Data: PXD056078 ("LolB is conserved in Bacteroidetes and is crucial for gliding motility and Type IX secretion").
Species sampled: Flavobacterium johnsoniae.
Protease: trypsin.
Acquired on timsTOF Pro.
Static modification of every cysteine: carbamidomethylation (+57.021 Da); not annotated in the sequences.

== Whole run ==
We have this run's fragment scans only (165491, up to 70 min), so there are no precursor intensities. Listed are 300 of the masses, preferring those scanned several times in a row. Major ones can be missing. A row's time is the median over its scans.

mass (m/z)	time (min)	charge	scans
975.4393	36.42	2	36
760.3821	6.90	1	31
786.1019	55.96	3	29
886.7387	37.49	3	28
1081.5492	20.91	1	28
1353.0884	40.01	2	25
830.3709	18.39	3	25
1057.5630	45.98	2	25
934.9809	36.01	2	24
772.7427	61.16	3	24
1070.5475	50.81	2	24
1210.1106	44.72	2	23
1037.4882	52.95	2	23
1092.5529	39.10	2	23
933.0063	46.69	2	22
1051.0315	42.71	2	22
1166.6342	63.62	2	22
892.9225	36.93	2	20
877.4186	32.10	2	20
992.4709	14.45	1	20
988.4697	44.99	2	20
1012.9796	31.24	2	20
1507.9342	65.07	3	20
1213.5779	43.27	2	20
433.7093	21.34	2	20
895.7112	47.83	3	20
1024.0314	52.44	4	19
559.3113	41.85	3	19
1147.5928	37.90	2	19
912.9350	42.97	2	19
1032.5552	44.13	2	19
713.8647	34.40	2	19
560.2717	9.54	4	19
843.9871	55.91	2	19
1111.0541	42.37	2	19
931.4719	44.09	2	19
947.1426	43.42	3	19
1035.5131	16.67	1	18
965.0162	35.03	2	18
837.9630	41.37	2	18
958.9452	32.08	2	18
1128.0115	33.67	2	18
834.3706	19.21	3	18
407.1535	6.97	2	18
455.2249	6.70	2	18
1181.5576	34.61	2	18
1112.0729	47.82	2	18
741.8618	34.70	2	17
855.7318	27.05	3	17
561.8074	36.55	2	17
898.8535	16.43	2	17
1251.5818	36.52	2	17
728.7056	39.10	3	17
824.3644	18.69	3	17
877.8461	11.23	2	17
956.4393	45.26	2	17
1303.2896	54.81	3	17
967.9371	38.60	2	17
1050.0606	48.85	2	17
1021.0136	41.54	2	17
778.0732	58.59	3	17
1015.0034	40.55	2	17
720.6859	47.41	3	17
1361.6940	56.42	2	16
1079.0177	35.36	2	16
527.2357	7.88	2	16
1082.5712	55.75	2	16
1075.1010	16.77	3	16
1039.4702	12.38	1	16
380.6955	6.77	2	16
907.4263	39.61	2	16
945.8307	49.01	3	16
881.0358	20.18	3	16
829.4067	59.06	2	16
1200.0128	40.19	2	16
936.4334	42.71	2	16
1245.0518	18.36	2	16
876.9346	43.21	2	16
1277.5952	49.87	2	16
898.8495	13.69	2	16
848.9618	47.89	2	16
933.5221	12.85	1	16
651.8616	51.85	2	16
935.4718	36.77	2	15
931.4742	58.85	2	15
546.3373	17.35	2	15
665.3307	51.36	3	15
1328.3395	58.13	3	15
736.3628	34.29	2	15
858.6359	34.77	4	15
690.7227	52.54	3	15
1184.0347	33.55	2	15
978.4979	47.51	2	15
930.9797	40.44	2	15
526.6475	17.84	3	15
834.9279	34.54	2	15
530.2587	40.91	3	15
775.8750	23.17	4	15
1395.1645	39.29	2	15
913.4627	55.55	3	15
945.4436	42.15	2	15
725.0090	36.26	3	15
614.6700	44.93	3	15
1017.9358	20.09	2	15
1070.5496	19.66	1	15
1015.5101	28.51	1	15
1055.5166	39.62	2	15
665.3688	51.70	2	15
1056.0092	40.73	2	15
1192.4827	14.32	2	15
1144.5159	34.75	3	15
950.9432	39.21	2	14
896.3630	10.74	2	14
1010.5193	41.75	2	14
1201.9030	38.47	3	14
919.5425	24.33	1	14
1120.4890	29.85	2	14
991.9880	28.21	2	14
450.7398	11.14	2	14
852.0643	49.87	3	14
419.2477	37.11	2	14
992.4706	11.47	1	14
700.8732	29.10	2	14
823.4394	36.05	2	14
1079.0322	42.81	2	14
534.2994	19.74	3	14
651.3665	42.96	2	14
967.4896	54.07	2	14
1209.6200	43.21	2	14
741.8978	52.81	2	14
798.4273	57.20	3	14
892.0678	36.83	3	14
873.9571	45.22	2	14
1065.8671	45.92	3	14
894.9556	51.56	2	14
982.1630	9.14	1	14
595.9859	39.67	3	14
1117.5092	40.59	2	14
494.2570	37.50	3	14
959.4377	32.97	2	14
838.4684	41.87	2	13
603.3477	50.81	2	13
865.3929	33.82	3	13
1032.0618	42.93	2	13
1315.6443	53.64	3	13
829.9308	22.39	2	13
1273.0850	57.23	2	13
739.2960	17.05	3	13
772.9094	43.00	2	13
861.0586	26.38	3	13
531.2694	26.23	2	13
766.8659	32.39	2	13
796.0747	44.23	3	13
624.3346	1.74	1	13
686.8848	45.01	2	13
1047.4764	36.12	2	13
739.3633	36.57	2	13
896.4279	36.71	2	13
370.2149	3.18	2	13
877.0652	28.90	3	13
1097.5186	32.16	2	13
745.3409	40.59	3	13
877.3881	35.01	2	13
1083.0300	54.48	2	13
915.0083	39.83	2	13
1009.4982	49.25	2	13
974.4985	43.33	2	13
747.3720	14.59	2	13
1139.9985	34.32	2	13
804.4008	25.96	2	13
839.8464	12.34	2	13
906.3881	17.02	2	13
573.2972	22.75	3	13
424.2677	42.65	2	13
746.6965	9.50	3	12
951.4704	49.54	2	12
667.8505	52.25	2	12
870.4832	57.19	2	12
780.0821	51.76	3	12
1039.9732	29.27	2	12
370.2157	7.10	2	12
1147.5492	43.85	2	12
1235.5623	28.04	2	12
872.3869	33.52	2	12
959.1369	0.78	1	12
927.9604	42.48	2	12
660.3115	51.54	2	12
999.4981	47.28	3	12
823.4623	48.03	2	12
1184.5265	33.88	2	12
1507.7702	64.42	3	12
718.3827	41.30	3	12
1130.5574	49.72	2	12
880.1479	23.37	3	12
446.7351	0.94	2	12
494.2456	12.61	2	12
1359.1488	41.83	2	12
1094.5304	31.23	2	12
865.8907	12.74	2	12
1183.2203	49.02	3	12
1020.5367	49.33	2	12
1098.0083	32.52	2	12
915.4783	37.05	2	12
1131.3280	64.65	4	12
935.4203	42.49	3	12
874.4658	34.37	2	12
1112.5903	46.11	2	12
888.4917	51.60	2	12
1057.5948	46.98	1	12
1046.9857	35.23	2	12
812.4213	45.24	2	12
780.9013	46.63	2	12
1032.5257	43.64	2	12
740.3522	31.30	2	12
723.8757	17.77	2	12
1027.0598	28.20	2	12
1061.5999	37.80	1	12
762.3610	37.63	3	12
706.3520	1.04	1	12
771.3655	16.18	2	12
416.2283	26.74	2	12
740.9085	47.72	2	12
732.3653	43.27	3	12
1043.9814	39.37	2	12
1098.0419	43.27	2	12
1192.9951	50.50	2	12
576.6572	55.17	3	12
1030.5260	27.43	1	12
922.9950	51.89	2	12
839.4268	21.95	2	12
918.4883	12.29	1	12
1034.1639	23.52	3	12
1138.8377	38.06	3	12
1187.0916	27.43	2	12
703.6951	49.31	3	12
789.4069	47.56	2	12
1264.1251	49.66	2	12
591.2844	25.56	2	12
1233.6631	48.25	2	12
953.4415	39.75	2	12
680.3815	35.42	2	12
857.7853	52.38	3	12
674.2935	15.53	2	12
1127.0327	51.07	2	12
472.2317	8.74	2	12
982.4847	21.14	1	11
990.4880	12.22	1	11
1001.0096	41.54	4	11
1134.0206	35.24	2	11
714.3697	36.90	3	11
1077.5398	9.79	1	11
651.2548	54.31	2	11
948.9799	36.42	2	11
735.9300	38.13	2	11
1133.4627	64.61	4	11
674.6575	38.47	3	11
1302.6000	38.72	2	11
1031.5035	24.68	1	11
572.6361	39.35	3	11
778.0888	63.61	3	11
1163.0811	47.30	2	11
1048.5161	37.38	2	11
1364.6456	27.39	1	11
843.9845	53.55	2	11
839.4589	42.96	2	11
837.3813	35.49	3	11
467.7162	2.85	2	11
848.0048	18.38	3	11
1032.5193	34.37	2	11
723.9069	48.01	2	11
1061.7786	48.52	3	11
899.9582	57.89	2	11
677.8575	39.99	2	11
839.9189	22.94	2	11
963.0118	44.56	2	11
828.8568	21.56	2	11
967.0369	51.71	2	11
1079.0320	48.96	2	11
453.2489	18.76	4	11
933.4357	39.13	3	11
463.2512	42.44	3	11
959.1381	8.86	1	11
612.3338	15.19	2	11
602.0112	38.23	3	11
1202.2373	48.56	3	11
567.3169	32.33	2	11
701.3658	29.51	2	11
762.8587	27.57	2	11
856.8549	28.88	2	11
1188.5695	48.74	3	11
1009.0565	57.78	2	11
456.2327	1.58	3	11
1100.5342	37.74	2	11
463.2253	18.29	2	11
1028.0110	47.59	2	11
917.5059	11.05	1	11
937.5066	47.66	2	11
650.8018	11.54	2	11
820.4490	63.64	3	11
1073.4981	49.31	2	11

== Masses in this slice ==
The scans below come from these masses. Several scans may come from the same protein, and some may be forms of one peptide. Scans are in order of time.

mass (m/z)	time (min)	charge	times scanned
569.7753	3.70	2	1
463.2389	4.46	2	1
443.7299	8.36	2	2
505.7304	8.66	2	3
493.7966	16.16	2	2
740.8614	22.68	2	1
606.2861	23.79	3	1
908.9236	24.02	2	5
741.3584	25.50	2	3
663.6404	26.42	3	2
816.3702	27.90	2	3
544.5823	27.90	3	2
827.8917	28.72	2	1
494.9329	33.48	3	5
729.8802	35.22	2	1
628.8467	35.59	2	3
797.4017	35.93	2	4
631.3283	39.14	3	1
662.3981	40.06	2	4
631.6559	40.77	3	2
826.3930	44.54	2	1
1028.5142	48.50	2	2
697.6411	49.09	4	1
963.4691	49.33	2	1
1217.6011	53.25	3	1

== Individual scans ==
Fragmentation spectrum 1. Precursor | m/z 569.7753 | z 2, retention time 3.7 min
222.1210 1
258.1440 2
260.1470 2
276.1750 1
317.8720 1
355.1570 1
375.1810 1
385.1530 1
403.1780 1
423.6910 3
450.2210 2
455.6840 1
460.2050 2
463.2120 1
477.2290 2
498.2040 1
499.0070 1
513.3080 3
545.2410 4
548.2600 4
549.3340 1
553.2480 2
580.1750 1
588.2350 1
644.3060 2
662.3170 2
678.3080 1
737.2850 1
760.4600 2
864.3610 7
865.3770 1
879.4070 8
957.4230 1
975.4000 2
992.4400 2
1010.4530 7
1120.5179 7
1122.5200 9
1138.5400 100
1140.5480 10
Assignment: KMDSTVSDQK
Confidence in the match: 0.99
Source protein: Aldose 1-epimerase (Fjoh_1122, A5FKW4)
Peak annotations:
258.1440 → y2-NH3
260.1470 → b2
375.1810 → b7²⁺
423.6910 → b8-H2O²⁺
460.2050 → y4-NH3
477.2290 → y4
545.2410 → b5-H2O
644.3060 → b6-H2O
662.3170 → b6
864.3610 → b8
879.4070 → y8
975.4000 → b9-NH3
992.4400 → b9
1010.4530 → y9
1138.5400 → prec

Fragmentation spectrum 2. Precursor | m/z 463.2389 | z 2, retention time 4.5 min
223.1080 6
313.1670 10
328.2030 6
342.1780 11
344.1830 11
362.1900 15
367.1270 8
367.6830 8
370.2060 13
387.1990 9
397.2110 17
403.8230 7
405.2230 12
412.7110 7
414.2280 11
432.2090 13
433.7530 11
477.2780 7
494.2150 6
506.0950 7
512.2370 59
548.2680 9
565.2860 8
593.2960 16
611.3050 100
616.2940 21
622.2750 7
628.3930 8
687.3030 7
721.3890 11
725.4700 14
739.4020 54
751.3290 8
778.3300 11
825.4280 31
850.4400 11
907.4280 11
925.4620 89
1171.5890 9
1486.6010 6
Assignment: GEKVDSYK
Confidence in the match: 0.99
Source protein: Aldose 1-epimerase (Fjoh_1122, A5FKW4)
Peak annotations:
370.2060 → y6²⁺
397.2110 → y3
414.2280 → b4
512.2370 → y4
593.2960 → y5-H2O
611.3050 → y5
616.2940 → b6
721.3890 → y6-H2O
739.4020 → y6
850.4400 → y7-H2O
925.4620 → prec

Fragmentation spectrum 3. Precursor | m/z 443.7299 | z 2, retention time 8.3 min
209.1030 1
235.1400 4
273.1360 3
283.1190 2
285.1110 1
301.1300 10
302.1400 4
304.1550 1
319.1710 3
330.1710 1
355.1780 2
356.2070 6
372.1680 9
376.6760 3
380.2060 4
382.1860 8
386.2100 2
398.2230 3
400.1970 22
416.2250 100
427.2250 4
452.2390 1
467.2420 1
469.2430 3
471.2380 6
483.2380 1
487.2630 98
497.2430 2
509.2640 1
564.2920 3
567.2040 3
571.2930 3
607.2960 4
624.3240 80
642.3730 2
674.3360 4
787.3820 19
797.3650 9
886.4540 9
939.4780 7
Assignment: VYHAPSGR
Confidence in the match: 0.99
Source protein: Aldose 1-epimerase (Fjoh_1122, A5FKW4)
Peak annotations:
209.1030 → int. HA
235.1400 → a2
273.1360 → int. YH-CO
301.1300 → int. YH
302.1400 → y3-NH3
304.1550 → y6-NH3²⁺
319.1710 → y3
372.1680 → int. YHA
382.1860 → b3-H2O
400.1970 → b3
416.2250 → y4
469.2430 → y5-H2O
471.2380 → b4
487.2630 → y5
607.2960 → y6-NH3
624.3240 → y6
787.3820 → y7
886.4540 → prec

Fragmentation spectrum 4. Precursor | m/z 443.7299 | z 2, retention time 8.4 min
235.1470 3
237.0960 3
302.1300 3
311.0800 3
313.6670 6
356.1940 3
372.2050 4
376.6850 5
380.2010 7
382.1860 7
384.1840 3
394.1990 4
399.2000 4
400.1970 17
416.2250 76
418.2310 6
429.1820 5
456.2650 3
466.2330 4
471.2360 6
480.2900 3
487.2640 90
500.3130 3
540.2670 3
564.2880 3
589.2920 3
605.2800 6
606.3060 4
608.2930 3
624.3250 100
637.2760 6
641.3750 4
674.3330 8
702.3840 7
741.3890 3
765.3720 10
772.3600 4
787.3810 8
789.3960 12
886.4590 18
Same precursor as scan 3 and at about the same time. The peaks in common include scan 3's b3, b4, y4, y5, y6 and y7.
Assignment: VYHAPSGR
Confidence in the match: 0.99
Source protein: Aldose 1-epimerase (Fjoh_1122, A5FKW4)
Peak annotations:
235.1470 → a2
372.2050 → a3
382.1860 → b3-H2O
394.1990 → y7²⁺
399.2000 → y4-NH3
400.1970 → b3
416.2250 → y4
471.2360 → b4
487.2640 → y5
606.3060 → y6-H2O
624.3250 → y6
787.3810 → y7
886.4590 → prec

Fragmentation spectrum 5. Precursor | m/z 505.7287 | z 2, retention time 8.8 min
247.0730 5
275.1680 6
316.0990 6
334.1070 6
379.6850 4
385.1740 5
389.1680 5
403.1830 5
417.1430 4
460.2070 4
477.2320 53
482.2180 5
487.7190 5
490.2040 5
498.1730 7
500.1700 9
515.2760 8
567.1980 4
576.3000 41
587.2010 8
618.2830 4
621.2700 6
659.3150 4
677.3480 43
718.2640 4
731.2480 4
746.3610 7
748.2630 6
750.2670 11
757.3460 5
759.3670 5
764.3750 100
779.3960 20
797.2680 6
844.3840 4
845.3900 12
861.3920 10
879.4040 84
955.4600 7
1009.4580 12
Assignment: MDSTVSDQK
Confidence in the match: 0.99
Source protein: Aldose 1-epimerase (Fjoh_1122, A5FKW4)
Peak annotations:
247.0730 → b2
275.1680 → y2
316.0990 → b3-H2O
334.1070 → b3
403.1830 → int. DSTV
417.1430 → b4-H2O
460.2070 → y4-NH3
477.2320 → y4
576.3000 → y5
677.3480 → y6
718.2640 → b7-H2O
746.3610 → y7-H2O
764.3750 → y7
861.3920 → y8-H2O
879.4040 → y8

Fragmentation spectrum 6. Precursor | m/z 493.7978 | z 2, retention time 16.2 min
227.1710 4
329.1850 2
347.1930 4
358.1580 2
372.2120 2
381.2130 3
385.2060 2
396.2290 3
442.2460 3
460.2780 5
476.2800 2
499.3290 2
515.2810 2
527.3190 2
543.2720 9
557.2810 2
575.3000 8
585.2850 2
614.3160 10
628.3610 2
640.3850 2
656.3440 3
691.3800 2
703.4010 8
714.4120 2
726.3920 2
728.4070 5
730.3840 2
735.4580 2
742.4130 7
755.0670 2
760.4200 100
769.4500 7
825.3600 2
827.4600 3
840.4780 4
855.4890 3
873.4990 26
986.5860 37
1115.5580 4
Assignment: LIGKDIEAK
Confidence in the match: 0.99
Source protein: Aldose 1-epimerase (Fjoh_1122, A5FKW4)
Peak annotations:
227.1710 → b2
329.1850 → y3-H2O
347.1930 → y3
358.1580 → int. DIE
460.2780 → y4
527.3190 → b5
575.3000 → y5
703.4010 → y6
742.4130 → y7-H2O
760.4200 → y7
769.4500 → b7
840.4780 → b8
855.4890 → y8-H2O
873.4990 → y8
986.5860 → prec

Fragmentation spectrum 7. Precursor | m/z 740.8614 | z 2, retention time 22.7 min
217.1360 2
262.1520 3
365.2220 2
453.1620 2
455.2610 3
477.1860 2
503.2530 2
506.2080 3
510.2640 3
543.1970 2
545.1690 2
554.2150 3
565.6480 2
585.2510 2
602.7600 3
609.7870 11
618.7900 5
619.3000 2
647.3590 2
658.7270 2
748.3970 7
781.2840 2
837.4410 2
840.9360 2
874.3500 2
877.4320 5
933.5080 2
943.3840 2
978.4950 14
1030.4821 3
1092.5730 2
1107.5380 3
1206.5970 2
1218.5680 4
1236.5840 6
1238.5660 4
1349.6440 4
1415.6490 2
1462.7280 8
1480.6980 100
Assignment: MIEETETHYSLK
Confidence in the match: 0.90
Source protein: Sensory/regulatory protein RpfC (Fjoh_3925, A5FCZ0)
Peak annotations:
217.1360 → a2
609.7870 → y10-H2O²⁺
618.7900 → y10²⁺
647.3590 → y5
748.3970 → y6
877.4320 → y7
978.4950 → y8
1107.5380 → y9
1218.5680 → y10-H2O
1236.5840 → y10
1349.6440 → y11
1480.6980 → prec

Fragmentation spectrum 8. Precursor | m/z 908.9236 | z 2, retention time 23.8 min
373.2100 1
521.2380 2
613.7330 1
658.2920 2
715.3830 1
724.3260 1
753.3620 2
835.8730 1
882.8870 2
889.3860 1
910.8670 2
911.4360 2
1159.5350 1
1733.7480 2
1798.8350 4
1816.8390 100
Assignment: GKGYDHCWVLNNPEK
Confidence in the match: 0.90
Source protein: Aldose 1-epimerase (Fjoh_1122, A5FKW4)
Peak annotations:
373.2100 → y3
521.2380 → b5
658.2920 → b6
835.8730 → b14²⁺
1159.5350 → y9
1816.8390 → prec

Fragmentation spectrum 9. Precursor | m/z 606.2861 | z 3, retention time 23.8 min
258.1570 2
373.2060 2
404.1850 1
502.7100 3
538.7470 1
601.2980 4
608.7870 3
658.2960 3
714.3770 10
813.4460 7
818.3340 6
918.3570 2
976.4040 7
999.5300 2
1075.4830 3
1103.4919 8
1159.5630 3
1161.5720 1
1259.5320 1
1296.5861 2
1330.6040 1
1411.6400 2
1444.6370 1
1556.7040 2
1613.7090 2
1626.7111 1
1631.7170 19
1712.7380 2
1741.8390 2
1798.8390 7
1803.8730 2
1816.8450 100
Assignment: GKGYDHCWVLNNPEK
Confidence in the match: 0.99
Source protein: Aldose 1-epimerase (Fjoh_1122, A5FKW4)
Peak annotations:
373.2060 → y3
502.7100 → b8²⁺
601.2980 → y5
608.7870 → b10²⁺
658.2960 → b6
714.3770 → y6
813.4460 → y7
818.3340 → b7
999.5300 → y8
1075.4830 → a9
1103.4919 → b9
1159.5630 → y9
1330.6040 → b11
1411.6400 → y11
1444.6370 → b12
1556.7040 → y12-H2O
1613.7090 → y13-H2O
1631.7170 → y13
1741.8390 → y14-H2O
1816.8450 → prec

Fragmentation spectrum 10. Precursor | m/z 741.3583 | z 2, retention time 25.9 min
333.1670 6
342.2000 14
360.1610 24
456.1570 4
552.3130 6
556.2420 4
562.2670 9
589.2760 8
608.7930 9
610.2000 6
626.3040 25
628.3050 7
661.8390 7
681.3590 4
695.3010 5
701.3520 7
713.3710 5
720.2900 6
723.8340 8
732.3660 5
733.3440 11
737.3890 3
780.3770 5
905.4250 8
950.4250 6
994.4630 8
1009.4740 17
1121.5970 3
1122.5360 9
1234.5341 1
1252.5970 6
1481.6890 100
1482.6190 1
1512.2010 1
Assignment: MVEINDTFKNDR
Confidence in the match: 0.65
Source protein: Sensory/regulatory protein RpfC (Fjoh_3925, A5FCZ0), if the peptide is right
Peak annotations:
360.1610 → b3
626.3040 → y10²⁺
950.4250 → b8
1009.4740 → y8

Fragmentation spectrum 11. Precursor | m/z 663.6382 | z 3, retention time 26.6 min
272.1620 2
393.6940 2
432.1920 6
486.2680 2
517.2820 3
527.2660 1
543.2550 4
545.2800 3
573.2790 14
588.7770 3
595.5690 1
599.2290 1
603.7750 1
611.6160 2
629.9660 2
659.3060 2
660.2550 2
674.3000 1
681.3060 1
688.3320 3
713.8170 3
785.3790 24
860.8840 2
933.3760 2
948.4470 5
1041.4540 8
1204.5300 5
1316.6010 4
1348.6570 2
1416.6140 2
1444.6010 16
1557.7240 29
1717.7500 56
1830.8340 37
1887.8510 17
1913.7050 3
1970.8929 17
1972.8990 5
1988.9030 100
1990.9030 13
Assignment: TGLCLETEHYPDSPNQK
Confidence in the match: 0.99
Source protein: Aldose 1-epimerase (Fjoh_1122, A5FKW4)
Peak annotations:
272.1620 → b3
432.1920 → b4
486.2680 → y4
517.2820 → a5
527.2660 → b5-H2O
543.2550 → y9²⁺
545.2800 → b5
688.3320 → y6
713.8170 → y12-H2O²⁺
785.3790 → y7
948.4470 → y8
1204.5300 → b10
1416.6140 → b12
1557.7240 → y13
1717.7500 → y14
1830.8340 → y15
1887.8510 → y16
1988.9030 → prec

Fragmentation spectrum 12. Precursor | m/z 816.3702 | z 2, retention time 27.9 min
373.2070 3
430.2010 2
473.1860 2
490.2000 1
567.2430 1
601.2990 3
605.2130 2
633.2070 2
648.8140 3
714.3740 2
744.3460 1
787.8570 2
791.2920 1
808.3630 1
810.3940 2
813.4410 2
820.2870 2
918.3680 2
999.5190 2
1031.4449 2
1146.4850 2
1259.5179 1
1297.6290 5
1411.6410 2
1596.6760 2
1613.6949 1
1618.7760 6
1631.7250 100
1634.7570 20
Compared with scan 9, this peptide measures about 185.11 Da lighter. Recurring here: scan 9's y3, y5, y6, y7, y8 and y11. Moved by the same mass: that scan's b6 to 473.1860 (b4 here), b9 to 918.3680 (b7 here), b12 to 1259.5179 (b10 here).
Assignment: GYDHCWVLNNPEK
Confidence in the match: 0.99
Source protein: Aldose 1-epimerase (Fjoh_1122, A5FKW4)
Peak annotations:
373.2070 → y3
473.1860 → b4
601.2990 → y5
605.2130 → a5
633.2070 → b5
648.8140 → y10²⁺
714.3740 → y6
787.8570 → y12²⁺
813.4410 → y7
918.3680 → b7
999.5190 → y8
1031.4449 → b8
1259.5179 → b10
1411.6410 → y11
1631.7250 → prec

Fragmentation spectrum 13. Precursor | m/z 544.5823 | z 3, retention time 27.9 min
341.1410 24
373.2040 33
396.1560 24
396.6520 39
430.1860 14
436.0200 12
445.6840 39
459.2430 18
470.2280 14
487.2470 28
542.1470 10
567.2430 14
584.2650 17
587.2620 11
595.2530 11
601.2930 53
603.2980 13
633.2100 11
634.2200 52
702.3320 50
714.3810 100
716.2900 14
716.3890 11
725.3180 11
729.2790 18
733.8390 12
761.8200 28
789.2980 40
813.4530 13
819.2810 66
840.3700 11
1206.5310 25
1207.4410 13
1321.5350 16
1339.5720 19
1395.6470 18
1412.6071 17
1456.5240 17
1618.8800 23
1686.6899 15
Same neutral mass as scan 12, at another charge and at about the same time. Recurring here: scan 12's b5, y3, y5, y6 and y7.
Assignment: GYDHCWVLNNPEK
Confidence in the match: 0.99
Source protein: Aldose 1-epimerase (Fjoh_1122, A5FKW4)
Peak annotations:
373.2040 → y3
470.2280 → y4-NH3
487.2470 → y4
584.2650 → y5-NH3
601.2930 → y5
633.2100 → b5
714.3810 → y6
813.4530 → y7
819.2810 → b6
1339.5720 → b11-NH3

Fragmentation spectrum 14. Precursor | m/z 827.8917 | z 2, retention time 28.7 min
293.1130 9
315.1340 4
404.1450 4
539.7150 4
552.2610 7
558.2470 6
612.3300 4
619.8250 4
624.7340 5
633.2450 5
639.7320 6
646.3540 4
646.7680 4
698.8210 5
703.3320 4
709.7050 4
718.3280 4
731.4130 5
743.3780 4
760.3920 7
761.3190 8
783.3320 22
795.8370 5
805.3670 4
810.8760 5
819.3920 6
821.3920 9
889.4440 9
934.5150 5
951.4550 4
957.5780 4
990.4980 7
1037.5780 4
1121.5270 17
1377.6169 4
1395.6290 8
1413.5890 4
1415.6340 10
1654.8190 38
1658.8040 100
Assignment: IQYEMTENQLETR
Confidence in the match: 0.90
Source protein: ABC-type multidrug transport system, ATPase and permease component (SAMN05444388_105151, A0A1M5NWF7)
Peak annotations:
552.2610 → y9-H2O²⁺
646.3540 → y5
743.3780 → y6-NH3
760.3920 → y6
819.3920 → prec-NH3²⁺
889.4440 → y7
990.4980 → y8
1121.5270 → y9
1395.6290 → y11-H2O

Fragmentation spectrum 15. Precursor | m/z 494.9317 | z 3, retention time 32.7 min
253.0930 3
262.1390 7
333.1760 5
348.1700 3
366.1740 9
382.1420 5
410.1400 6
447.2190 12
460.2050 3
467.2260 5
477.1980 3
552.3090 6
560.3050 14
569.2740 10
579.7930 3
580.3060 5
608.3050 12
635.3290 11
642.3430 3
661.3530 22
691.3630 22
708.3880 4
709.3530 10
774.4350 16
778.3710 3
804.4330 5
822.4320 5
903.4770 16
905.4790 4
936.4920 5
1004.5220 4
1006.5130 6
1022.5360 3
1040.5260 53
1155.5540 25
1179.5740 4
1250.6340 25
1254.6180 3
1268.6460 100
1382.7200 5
Assignment: TILDHELTLNADK
Confidence in the match: 0.99
Source protein: Aldose 1-epimerase (Fjoh_1122, A5FKW4)
Peak annotations:
253.0930 → int. DH
262.1390 → y2
333.1760 → y3
366.1740 → int. LDH
447.2190 → y4
552.3090 → a5
560.3050 → y5
569.2740 → y10-H2O²⁺
580.3060 → b5
661.3530 → y6
691.3630 → y12²⁺
709.3530 → b6
774.4350 → y7
804.4330 → b7-H2O
822.4320 → b7
903.4770 → y8
905.4790 → b8-H2O
1022.5360 → y9-H2O
1040.5260 → y9
1155.5540 → y10
1250.6340 → y11-H2O
1268.6460 → y11

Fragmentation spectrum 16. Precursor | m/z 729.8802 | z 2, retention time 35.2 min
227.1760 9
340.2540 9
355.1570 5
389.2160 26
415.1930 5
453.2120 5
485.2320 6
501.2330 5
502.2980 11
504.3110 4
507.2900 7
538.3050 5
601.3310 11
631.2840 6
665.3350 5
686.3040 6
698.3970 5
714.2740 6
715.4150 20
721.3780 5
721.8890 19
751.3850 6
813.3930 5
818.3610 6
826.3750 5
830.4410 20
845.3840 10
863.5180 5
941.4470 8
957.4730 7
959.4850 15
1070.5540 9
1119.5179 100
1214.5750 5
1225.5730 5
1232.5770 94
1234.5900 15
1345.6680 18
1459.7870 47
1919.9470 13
Assignment: ILLCEDNVLNQK
Confidence in the match: 0.99
Source protein: Sensory/regulatory protein RpfC (Fjoh_3925, A5FCZ0)
Peak annotations:
227.1760 → b2
340.2540 → b3
389.2160 → y3
502.2980 → y4
698.3970 → y6-NH3
715.4150 → y6
721.3780 → prec-NH3²⁺
830.4410 → y7
957.4730 → b8
959.4850 → y8
1070.5540 → b9
1119.5179 → y9
1214.5750 → y10-H2O
1232.5770 → y10
1345.6680 → y11

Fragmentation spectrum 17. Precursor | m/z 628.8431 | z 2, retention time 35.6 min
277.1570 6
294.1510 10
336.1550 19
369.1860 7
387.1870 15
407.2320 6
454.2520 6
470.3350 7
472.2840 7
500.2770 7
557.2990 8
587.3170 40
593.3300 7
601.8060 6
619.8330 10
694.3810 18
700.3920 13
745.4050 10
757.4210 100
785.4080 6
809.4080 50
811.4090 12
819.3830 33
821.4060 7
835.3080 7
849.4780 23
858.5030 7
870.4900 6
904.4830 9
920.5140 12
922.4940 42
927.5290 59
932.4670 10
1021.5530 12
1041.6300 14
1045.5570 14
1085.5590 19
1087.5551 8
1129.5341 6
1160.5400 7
Assignment: SEIGIGISEVPR
Confidence in the match: 0.99
Source protein: Sensory/regulatory protein RpfC (Fjoh_3925, A5FCZ0)
Peak annotations:
387.1870 → b4
500.2770 → b5
557.2990 → b6
587.3170 → y5
619.8330 → prec-H2O²⁺
700.3920 → y6
757.4210 → b8
870.4900 → y8
927.5290 → y9
Further peaks fit a co-eluting peptide: TAYIDTSVLM[Oxidation]K, 2+, precursor 629.32. Ions: y2 294.1510, b3 336.1550, y3 407.2320, y6 694.3810, y7 809.4080, y8 922.4940, y9 1085.5590

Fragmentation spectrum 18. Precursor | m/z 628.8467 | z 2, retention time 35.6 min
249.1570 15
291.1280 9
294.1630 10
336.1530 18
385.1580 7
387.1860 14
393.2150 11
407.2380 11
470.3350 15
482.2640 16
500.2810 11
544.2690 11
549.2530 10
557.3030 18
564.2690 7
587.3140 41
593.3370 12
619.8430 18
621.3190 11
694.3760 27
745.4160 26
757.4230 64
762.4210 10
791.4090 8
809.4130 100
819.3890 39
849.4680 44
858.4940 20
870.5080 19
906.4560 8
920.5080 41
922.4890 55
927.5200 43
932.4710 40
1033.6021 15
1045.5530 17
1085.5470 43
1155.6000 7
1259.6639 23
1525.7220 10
Same precursor as scan 17 and at about the same time. Recurring here: that scan's b4, b5, b6, b8, y5, y8 and y9.
Assignment: SEIGIGISEVPR
Confidence in the match: 0.99
Source protein: Sensory/regulatory protein RpfC (Fjoh_3925, A5FCZ0)
Peak annotations:
387.1860 → b4
482.2640 → b5-H2O
500.2810 → b5
557.3030 → b6
587.3140 → y5
619.8430 → prec-H2O²⁺
757.4230 → b8
870.5080 → y8
927.5200 → y9
Further peaks fit a co-eluting peptide: TAYIDTSVLM[Oxidation]K, 2+, precursor 629.32. Ions: b5 564.2690, y5 593.3370, y7 809.4130, y8 922.4890

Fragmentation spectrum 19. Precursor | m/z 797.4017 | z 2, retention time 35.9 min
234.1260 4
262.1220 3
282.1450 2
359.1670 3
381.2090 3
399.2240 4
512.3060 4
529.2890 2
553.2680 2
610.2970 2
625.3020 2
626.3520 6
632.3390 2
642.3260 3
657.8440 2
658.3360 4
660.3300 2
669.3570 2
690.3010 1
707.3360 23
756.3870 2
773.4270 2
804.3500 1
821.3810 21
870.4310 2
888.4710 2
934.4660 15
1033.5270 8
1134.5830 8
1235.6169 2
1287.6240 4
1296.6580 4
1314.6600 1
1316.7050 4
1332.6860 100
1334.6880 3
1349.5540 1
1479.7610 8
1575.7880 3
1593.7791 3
Assignment: NFPTTVLNPGENYK
Confidence in the match: 0.99
Source protein: Aldose 1-epimerase (Fjoh_1122, A5FKW4)
Peak annotations:
234.1260 → a2
262.1220 → b2
359.1670 → b3
399.2240 → int. PTTV
512.3060 → int. PTTVL
553.2680 → y4
626.3520 → int. PTTVLN
632.3390 → a6
642.3260 → b6-H2O
657.8440 → y12-H2O²⁺
658.3360 → y12-NH3²⁺
660.3300 → b6
690.3010 → y6-NH3
707.3360 → y6
756.3870 → b7-NH3
773.4270 → b7
804.3500 → y7-NH3
821.3810 → y7
870.4310 → b8-NH3
934.4660 → y8
1033.5270 → y9
1134.5830 → y10
1235.6169 → y11
1314.6600 → y12-H2O
1332.6860 → y12
1479.7610 → y13

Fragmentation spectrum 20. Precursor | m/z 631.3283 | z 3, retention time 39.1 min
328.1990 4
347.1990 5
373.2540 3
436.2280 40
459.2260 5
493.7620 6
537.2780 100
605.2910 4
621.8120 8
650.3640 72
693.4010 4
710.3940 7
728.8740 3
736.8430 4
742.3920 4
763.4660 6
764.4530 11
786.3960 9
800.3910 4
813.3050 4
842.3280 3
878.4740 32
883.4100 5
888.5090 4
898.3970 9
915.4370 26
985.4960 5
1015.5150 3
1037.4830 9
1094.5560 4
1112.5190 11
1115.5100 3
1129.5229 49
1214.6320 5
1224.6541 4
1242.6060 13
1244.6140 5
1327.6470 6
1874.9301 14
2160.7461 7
Assignment: LKNQNGMEVDIITFGGR
Confidence in the match: 0.90
Source protein: Aldose 1-epimerase (Fjoh_1122, A5FKW4)
Peak annotations:
436.2280 → y4
537.2780 → y5
621.8120 → b11²⁺
650.3640 → y6
728.8740 → b13²⁺
786.3960 → b7
878.4740 → y8
898.3970 → b8-NH3
915.4370 → b8
1112.5190 → b10-NH3
1129.5229 → b10
1242.6060 → b11

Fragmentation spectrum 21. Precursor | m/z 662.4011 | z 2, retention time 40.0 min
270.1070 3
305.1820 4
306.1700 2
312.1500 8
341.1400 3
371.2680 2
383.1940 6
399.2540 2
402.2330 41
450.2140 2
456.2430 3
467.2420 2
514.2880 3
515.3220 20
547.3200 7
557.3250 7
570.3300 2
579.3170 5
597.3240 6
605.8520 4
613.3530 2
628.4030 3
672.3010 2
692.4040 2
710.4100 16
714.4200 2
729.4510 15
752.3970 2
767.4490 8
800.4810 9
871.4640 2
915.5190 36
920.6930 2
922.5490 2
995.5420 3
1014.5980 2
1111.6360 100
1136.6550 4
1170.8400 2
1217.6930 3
Assignment: IVPVDATLIPTGK
Confidence in the match: 0.99
Source protein: Aldose 1-epimerase (Fjoh_1122, A5FKW4)
Peak annotations:
305.1820 → y3
383.1940 → int. PVDA
402.2330 → y4
515.3220 → y5
547.3200 → y11-H2O²⁺
597.3240 → int. PVDATL
605.8520 → y12²⁺
628.4030 → y6
729.4510 → y7
800.4810 → y8
915.5190 → y9
922.5490 → b9
1014.5980 → y10
1111.6360 → y11

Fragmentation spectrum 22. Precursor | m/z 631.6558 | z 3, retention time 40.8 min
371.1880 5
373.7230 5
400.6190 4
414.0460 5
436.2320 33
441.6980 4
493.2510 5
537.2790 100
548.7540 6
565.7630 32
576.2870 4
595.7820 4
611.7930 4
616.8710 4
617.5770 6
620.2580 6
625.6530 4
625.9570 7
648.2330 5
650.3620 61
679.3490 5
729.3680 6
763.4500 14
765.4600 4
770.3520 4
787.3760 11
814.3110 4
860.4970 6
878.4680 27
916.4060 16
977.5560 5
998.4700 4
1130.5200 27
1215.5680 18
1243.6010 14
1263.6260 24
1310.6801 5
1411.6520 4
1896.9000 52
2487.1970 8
Against scan 20, the neutral mass is about 0.98 Da heavier. Shared peaks include scan 20's y4, y5, y6 and y8. Moved by the same mass, divided by the ion's charge: that scan's b7 to 787.3760, b8 to 916.4060, b10 to 1130.5200, b11 to 1243.6010, b13²⁺ to 729.3680.
Assignment: LKNQN[Deamidated]GMEVDIITFGGR
Confidence in the match: 0.70
Next best: LKN[Deamidated]QNGMEVDIITFGGR (prob. 0.10); LKNQ[Deamidated]NGMEVDIITFGGR (prob. 0.05)
Source protein: Aldose 1-epimerase (Fjoh_1122, A5FKW4)
Peak annotations (first sequence):
436.2320 → y4
537.2790 → y5
565.7630 → b10²⁺
625.6530 → prec-H2O³⁺
650.3620 → y6
729.3680 → b13²⁺
763.4500 → y7
770.3520 → b7-NH3
787.3760 → b7
878.4680 → y8
916.4060 → b8
977.5560 → y9
998.4700 → b9-NH3
1130.5200 → b10
1243.6010 → b11

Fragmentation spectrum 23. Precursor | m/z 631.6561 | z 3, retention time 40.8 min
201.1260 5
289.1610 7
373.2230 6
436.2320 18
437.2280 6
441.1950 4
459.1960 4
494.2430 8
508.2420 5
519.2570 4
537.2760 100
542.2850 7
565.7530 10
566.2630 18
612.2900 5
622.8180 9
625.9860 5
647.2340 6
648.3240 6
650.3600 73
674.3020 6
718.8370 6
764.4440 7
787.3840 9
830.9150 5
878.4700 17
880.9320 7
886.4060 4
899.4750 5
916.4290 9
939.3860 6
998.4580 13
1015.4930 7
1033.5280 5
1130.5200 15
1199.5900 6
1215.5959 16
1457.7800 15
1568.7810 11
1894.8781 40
Compared with scan 20, this peptide measures about 0.98 Da heavier. Shared peaks include that scan's y4, y5, y6 and y8. Shifted by that mass: scan 20's b7 to 787.3840, b8 to 916.4290, b10 to 1130.5200.
Assignment: LKNQN[Deamidated]GMEVDIITFGGR
Confidence in the match: 0.75
Next best: LKN[Deamidated]QNGMEVDIITFGGR (prob. 0.10); LKNQ[Deamidated]NGMEVDIITFGGR (prob. 0.05)
Source protein: Aldose 1-epimerase (Fjoh_1122, A5FKW4)
Peak annotations (first sequence):
289.1610 → y3
373.2230 → y7-H2O²⁺
436.2320 → y4
508.2420 → b9²⁺
537.2760 → y5
565.7530 → b10²⁺
625.9860 → prec-NH3³⁺
650.3600 → y6
787.3840 → b7
878.4700 → y8
916.4290 → b8
998.4580 → b9-NH3
1015.4930 → b9
1130.5200 → b10

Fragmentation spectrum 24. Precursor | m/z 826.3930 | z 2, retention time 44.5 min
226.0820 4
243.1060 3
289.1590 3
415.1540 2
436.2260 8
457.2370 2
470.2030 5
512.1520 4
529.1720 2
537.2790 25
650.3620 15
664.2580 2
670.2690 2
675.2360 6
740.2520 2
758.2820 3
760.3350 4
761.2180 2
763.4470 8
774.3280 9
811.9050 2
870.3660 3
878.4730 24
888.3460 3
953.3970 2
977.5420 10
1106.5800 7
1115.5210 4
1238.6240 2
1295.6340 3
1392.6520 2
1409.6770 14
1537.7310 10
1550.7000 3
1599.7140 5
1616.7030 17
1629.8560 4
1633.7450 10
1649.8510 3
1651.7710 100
Relative to scan 20, this peptide measures about 240.19 Da lighter. Shared peaks include that scan's y4, y5, y6 and y8. Moved by the same mass: scan 20's b8 to 675.2360 (b6 here).
Assignment: NQN[Deamidated]GMEVDIITFGGR
Confidence in the match: 0.80
Source protein: Aldose 1-epimerase (Fjoh_1122, A5FKW4), if the peptide is right
Peak annotations:
226.0820 → b2-NH3
243.1060 → b2
289.1590 → y3
415.1540 → b4
436.2260 → y4
529.1720 → b5-NH3
537.2790 → y5
650.3620 → y6
675.2360 → b6
763.4470 → y7
878.4730 → y8
977.5420 → y9
1106.5800 → y10
1115.5210 → b10
1392.6520 → y13-NH3
1409.6770 → y13
1537.7310 → y14
1651.7710 → prec

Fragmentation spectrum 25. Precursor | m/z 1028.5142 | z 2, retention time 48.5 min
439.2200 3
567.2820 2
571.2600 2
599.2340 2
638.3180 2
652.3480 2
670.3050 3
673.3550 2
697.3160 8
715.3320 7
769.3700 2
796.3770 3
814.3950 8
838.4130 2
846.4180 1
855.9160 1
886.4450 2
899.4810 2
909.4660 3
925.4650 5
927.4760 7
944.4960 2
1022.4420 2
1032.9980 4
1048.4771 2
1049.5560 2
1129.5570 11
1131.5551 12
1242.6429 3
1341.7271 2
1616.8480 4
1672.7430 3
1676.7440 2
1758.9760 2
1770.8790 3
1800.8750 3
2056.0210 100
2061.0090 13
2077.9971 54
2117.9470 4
Assignment: EGVSENVVIGFSSLAQYEK
Confidence in the match: 0.90
Source protein: Aldose 1-epimerase (Fjoh_1122, A5FKW4)
Peak annotations:
439.2200 → y3
567.2820 → y4
599.2340 → b6-NH3
638.3180 → y5
697.3160 → b7-H2O
715.3320 → b7
796.3770 → b8-H2O
814.3950 → b8
899.4810 → a9
909.4660 → b9-H2O
925.4650 → y8
927.4760 → b9
1129.5570 → y10
1131.5551 → b11
1242.6429 → y11
1341.7271 → y12
1770.8790 → y16
2056.0210 → prec

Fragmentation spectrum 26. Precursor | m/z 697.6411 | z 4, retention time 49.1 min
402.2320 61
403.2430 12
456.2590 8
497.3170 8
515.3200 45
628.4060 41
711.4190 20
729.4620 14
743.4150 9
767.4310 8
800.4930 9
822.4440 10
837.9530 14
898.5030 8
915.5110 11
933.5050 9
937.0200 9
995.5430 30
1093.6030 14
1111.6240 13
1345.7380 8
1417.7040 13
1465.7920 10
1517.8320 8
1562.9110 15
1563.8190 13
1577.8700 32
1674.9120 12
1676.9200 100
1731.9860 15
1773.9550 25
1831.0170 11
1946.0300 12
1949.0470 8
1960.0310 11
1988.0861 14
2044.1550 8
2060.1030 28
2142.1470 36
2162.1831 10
Relative to scan 21, this peptide measures about 1463.75 Da heavier. Recurring here: that scan's y4, y5, y6, y7, y8, y9 and y11.
Assignment: TILDHELTLNADKIVPVDATLIPTGK
Confidence in the match: 0.90
Source protein: Aldose 1-epimerase (Fjoh_1122, A5FKW4)
Peak annotations:
402.2320 → y4
497.3170 → y5-H2O
515.3200 → y5
628.4060 → y6
729.4620 → y7
800.4930 → y8
822.4440 → b7
898.5030 → y9-NH3
915.5110 → y9
937.0200 → b17²⁺
1111.6240 → y11
1577.8700 → b14
1676.9200 → b15
1773.9550 → b16
1988.0861 → b18
2142.1470 → b20-H2O

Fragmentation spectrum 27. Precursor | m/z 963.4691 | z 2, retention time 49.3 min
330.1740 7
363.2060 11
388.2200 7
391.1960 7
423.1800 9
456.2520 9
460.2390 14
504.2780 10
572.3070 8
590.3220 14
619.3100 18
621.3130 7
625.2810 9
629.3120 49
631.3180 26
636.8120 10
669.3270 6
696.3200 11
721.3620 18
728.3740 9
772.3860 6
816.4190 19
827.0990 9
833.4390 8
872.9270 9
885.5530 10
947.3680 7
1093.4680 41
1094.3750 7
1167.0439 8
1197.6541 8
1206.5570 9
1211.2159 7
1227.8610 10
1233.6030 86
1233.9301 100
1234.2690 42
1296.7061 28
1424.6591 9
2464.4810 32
Assignment: YNILDTLPDNAFDDATK
Confidence in the match: 0.90
Source protein: Sensory/regulatory protein RpfC (Fjoh_3925, A5FCZ0)
Peak annotations:
363.2060 → a3
391.1960 → b3
504.2780 → b4
619.3100 → b5
696.3200 → y6
816.4190 → b7-NH3
833.4390 → b7
872.9270 → y16-H2O²⁺
1093.4680 → y10
1206.5570 → y11

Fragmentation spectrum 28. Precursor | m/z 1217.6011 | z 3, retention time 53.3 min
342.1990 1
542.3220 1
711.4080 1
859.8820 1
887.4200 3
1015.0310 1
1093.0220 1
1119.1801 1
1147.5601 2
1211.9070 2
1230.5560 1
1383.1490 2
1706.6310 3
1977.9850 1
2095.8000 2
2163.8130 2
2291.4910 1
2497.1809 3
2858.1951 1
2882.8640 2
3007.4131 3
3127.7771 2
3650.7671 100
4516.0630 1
Assignment: VLEVTTDEPGIQFYSGNFLDGTLPTPNGGTFAHR
Confidence in the match: 0.60
Source protein: Aldose 1-epimerase (Fjoh_1122, A5FKW4), if the peptide is right
Peak annotations:
342.1990 → b3
542.3220 → b5
887.4200 → b8
1211.9070 → prec-NH3³⁺
2497.1809 → b23
3650.7671 → prec

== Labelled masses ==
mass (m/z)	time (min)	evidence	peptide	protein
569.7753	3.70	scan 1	KMDSTVSDQK	Aldose 1-epimerase (A5FKW4)
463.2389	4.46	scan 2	GEKVDSYK	Aldose 1-epimerase (A5FKW4)
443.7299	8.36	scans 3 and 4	VYHAPSGR	Aldose 1-epimerase (A5FKW4)
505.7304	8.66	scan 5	MDSTVSDQK	Aldose 1-epimerase (A5FKW4)
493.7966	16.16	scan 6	LIGKDIEAK	Aldose 1-epimerase (A5FKW4)
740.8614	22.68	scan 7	MIEETETHYSLK	Sensory/regulatory protein RpfC (A5FCZ0)
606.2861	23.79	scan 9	GKGYDHCWVLNNPEK	Aldose 1-epimerase (A5FKW4)
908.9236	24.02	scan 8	GKGYDHCWVLNNPEK	Aldose 1-epimerase (A5FKW4)
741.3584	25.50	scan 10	MVEINDTFKNDR (uncertain)	Sensory/regulatory protein RpfC (A5FCZ0), if the peptide is right
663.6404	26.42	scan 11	TGLCLETEHYPDSPNQK	Aldose 1-epimerase (A5FKW4)
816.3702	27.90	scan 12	GYDHCWVLNNPEK	Aldose 1-epimerase (A5FKW4)
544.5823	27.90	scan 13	GYDHCWVLNNPEK	Aldose 1-epimerase (A5FKW4)
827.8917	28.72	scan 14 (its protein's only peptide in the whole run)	IQYEMTENQLETR	ABC-type multidrug transport system, ATPase and permease component (A0A1M5NWF7) (rests on one peptide)
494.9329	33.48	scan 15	TILDHELTLNADK	Aldose 1-epimerase (A5FKW4)
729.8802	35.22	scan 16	ILLCEDNVLNQK	Sensory/regulatory protein RpfC (A5FCZ0)
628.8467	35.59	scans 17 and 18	SEIGIGISEVPR	Sensory/regulatory protein RpfC (A5FCZ0)
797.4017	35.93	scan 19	NFPTTVLNPGENYK	Aldose 1-epimerase (A5FKW4)
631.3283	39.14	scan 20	LKNQNGMEVDIITFGGR	Aldose 1-epimerase (A5FKW4)
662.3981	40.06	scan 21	IVPVDATLIPTGK	Aldose 1-epimerase (A5FKW4)
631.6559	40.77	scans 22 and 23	LKNQN[Deamidated]GMEVDIITFGGR (site uncertain)	Aldose 1-epimerase (A5FKW4)
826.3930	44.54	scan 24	NQN[Deamidated]GMEVDIITFGGR (uncertain)	Aldose 1-epimerase (A5FKW4), if the peptide is right
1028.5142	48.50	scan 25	EGVSENVVIGFSSLAQYEK	Aldose 1-epimerase (A5FKW4)
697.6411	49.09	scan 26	TILDHELTLNADKIVPVDATLIPTGK	Aldose 1-epimerase (A5FKW4)
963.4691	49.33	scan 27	YNILDTLPDNAFDDATK	Sensory/regulatory protein RpfC (A5FCZ0)
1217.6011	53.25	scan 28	VLEVTTDEPGIQFYSGNFLDGTLPTPNGGTFAHR (uncertain)	Aldose 1-epimerase (A5FKW4), if the peptide is right

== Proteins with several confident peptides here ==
- Scans 1, 2, 3, 4, 5, 6, 8, 9, 11, 12, 13, 15, 19, 20, 21, 22, 23, 25 and 26: 14 peptides of Aldose 1-epimerase (Fjoh_1122, A5FKW4). These scans cover residues 28-37, 53-77, 87-105, 231-256, 272-280, 287-301, 309-316 and 351-381 of its 392 residues. Scans 24 and 28 may belong here too.
- Scans 7, 16, 17, 18 and 27: 4 peptides of Sensory/regulatory protein RpfC (Fjoh_3925, A5FCZ0). These scans cover residues 22-38, 63-74, 324-335 and 430-441 of its 662 residues. Scan 10 may belong here too.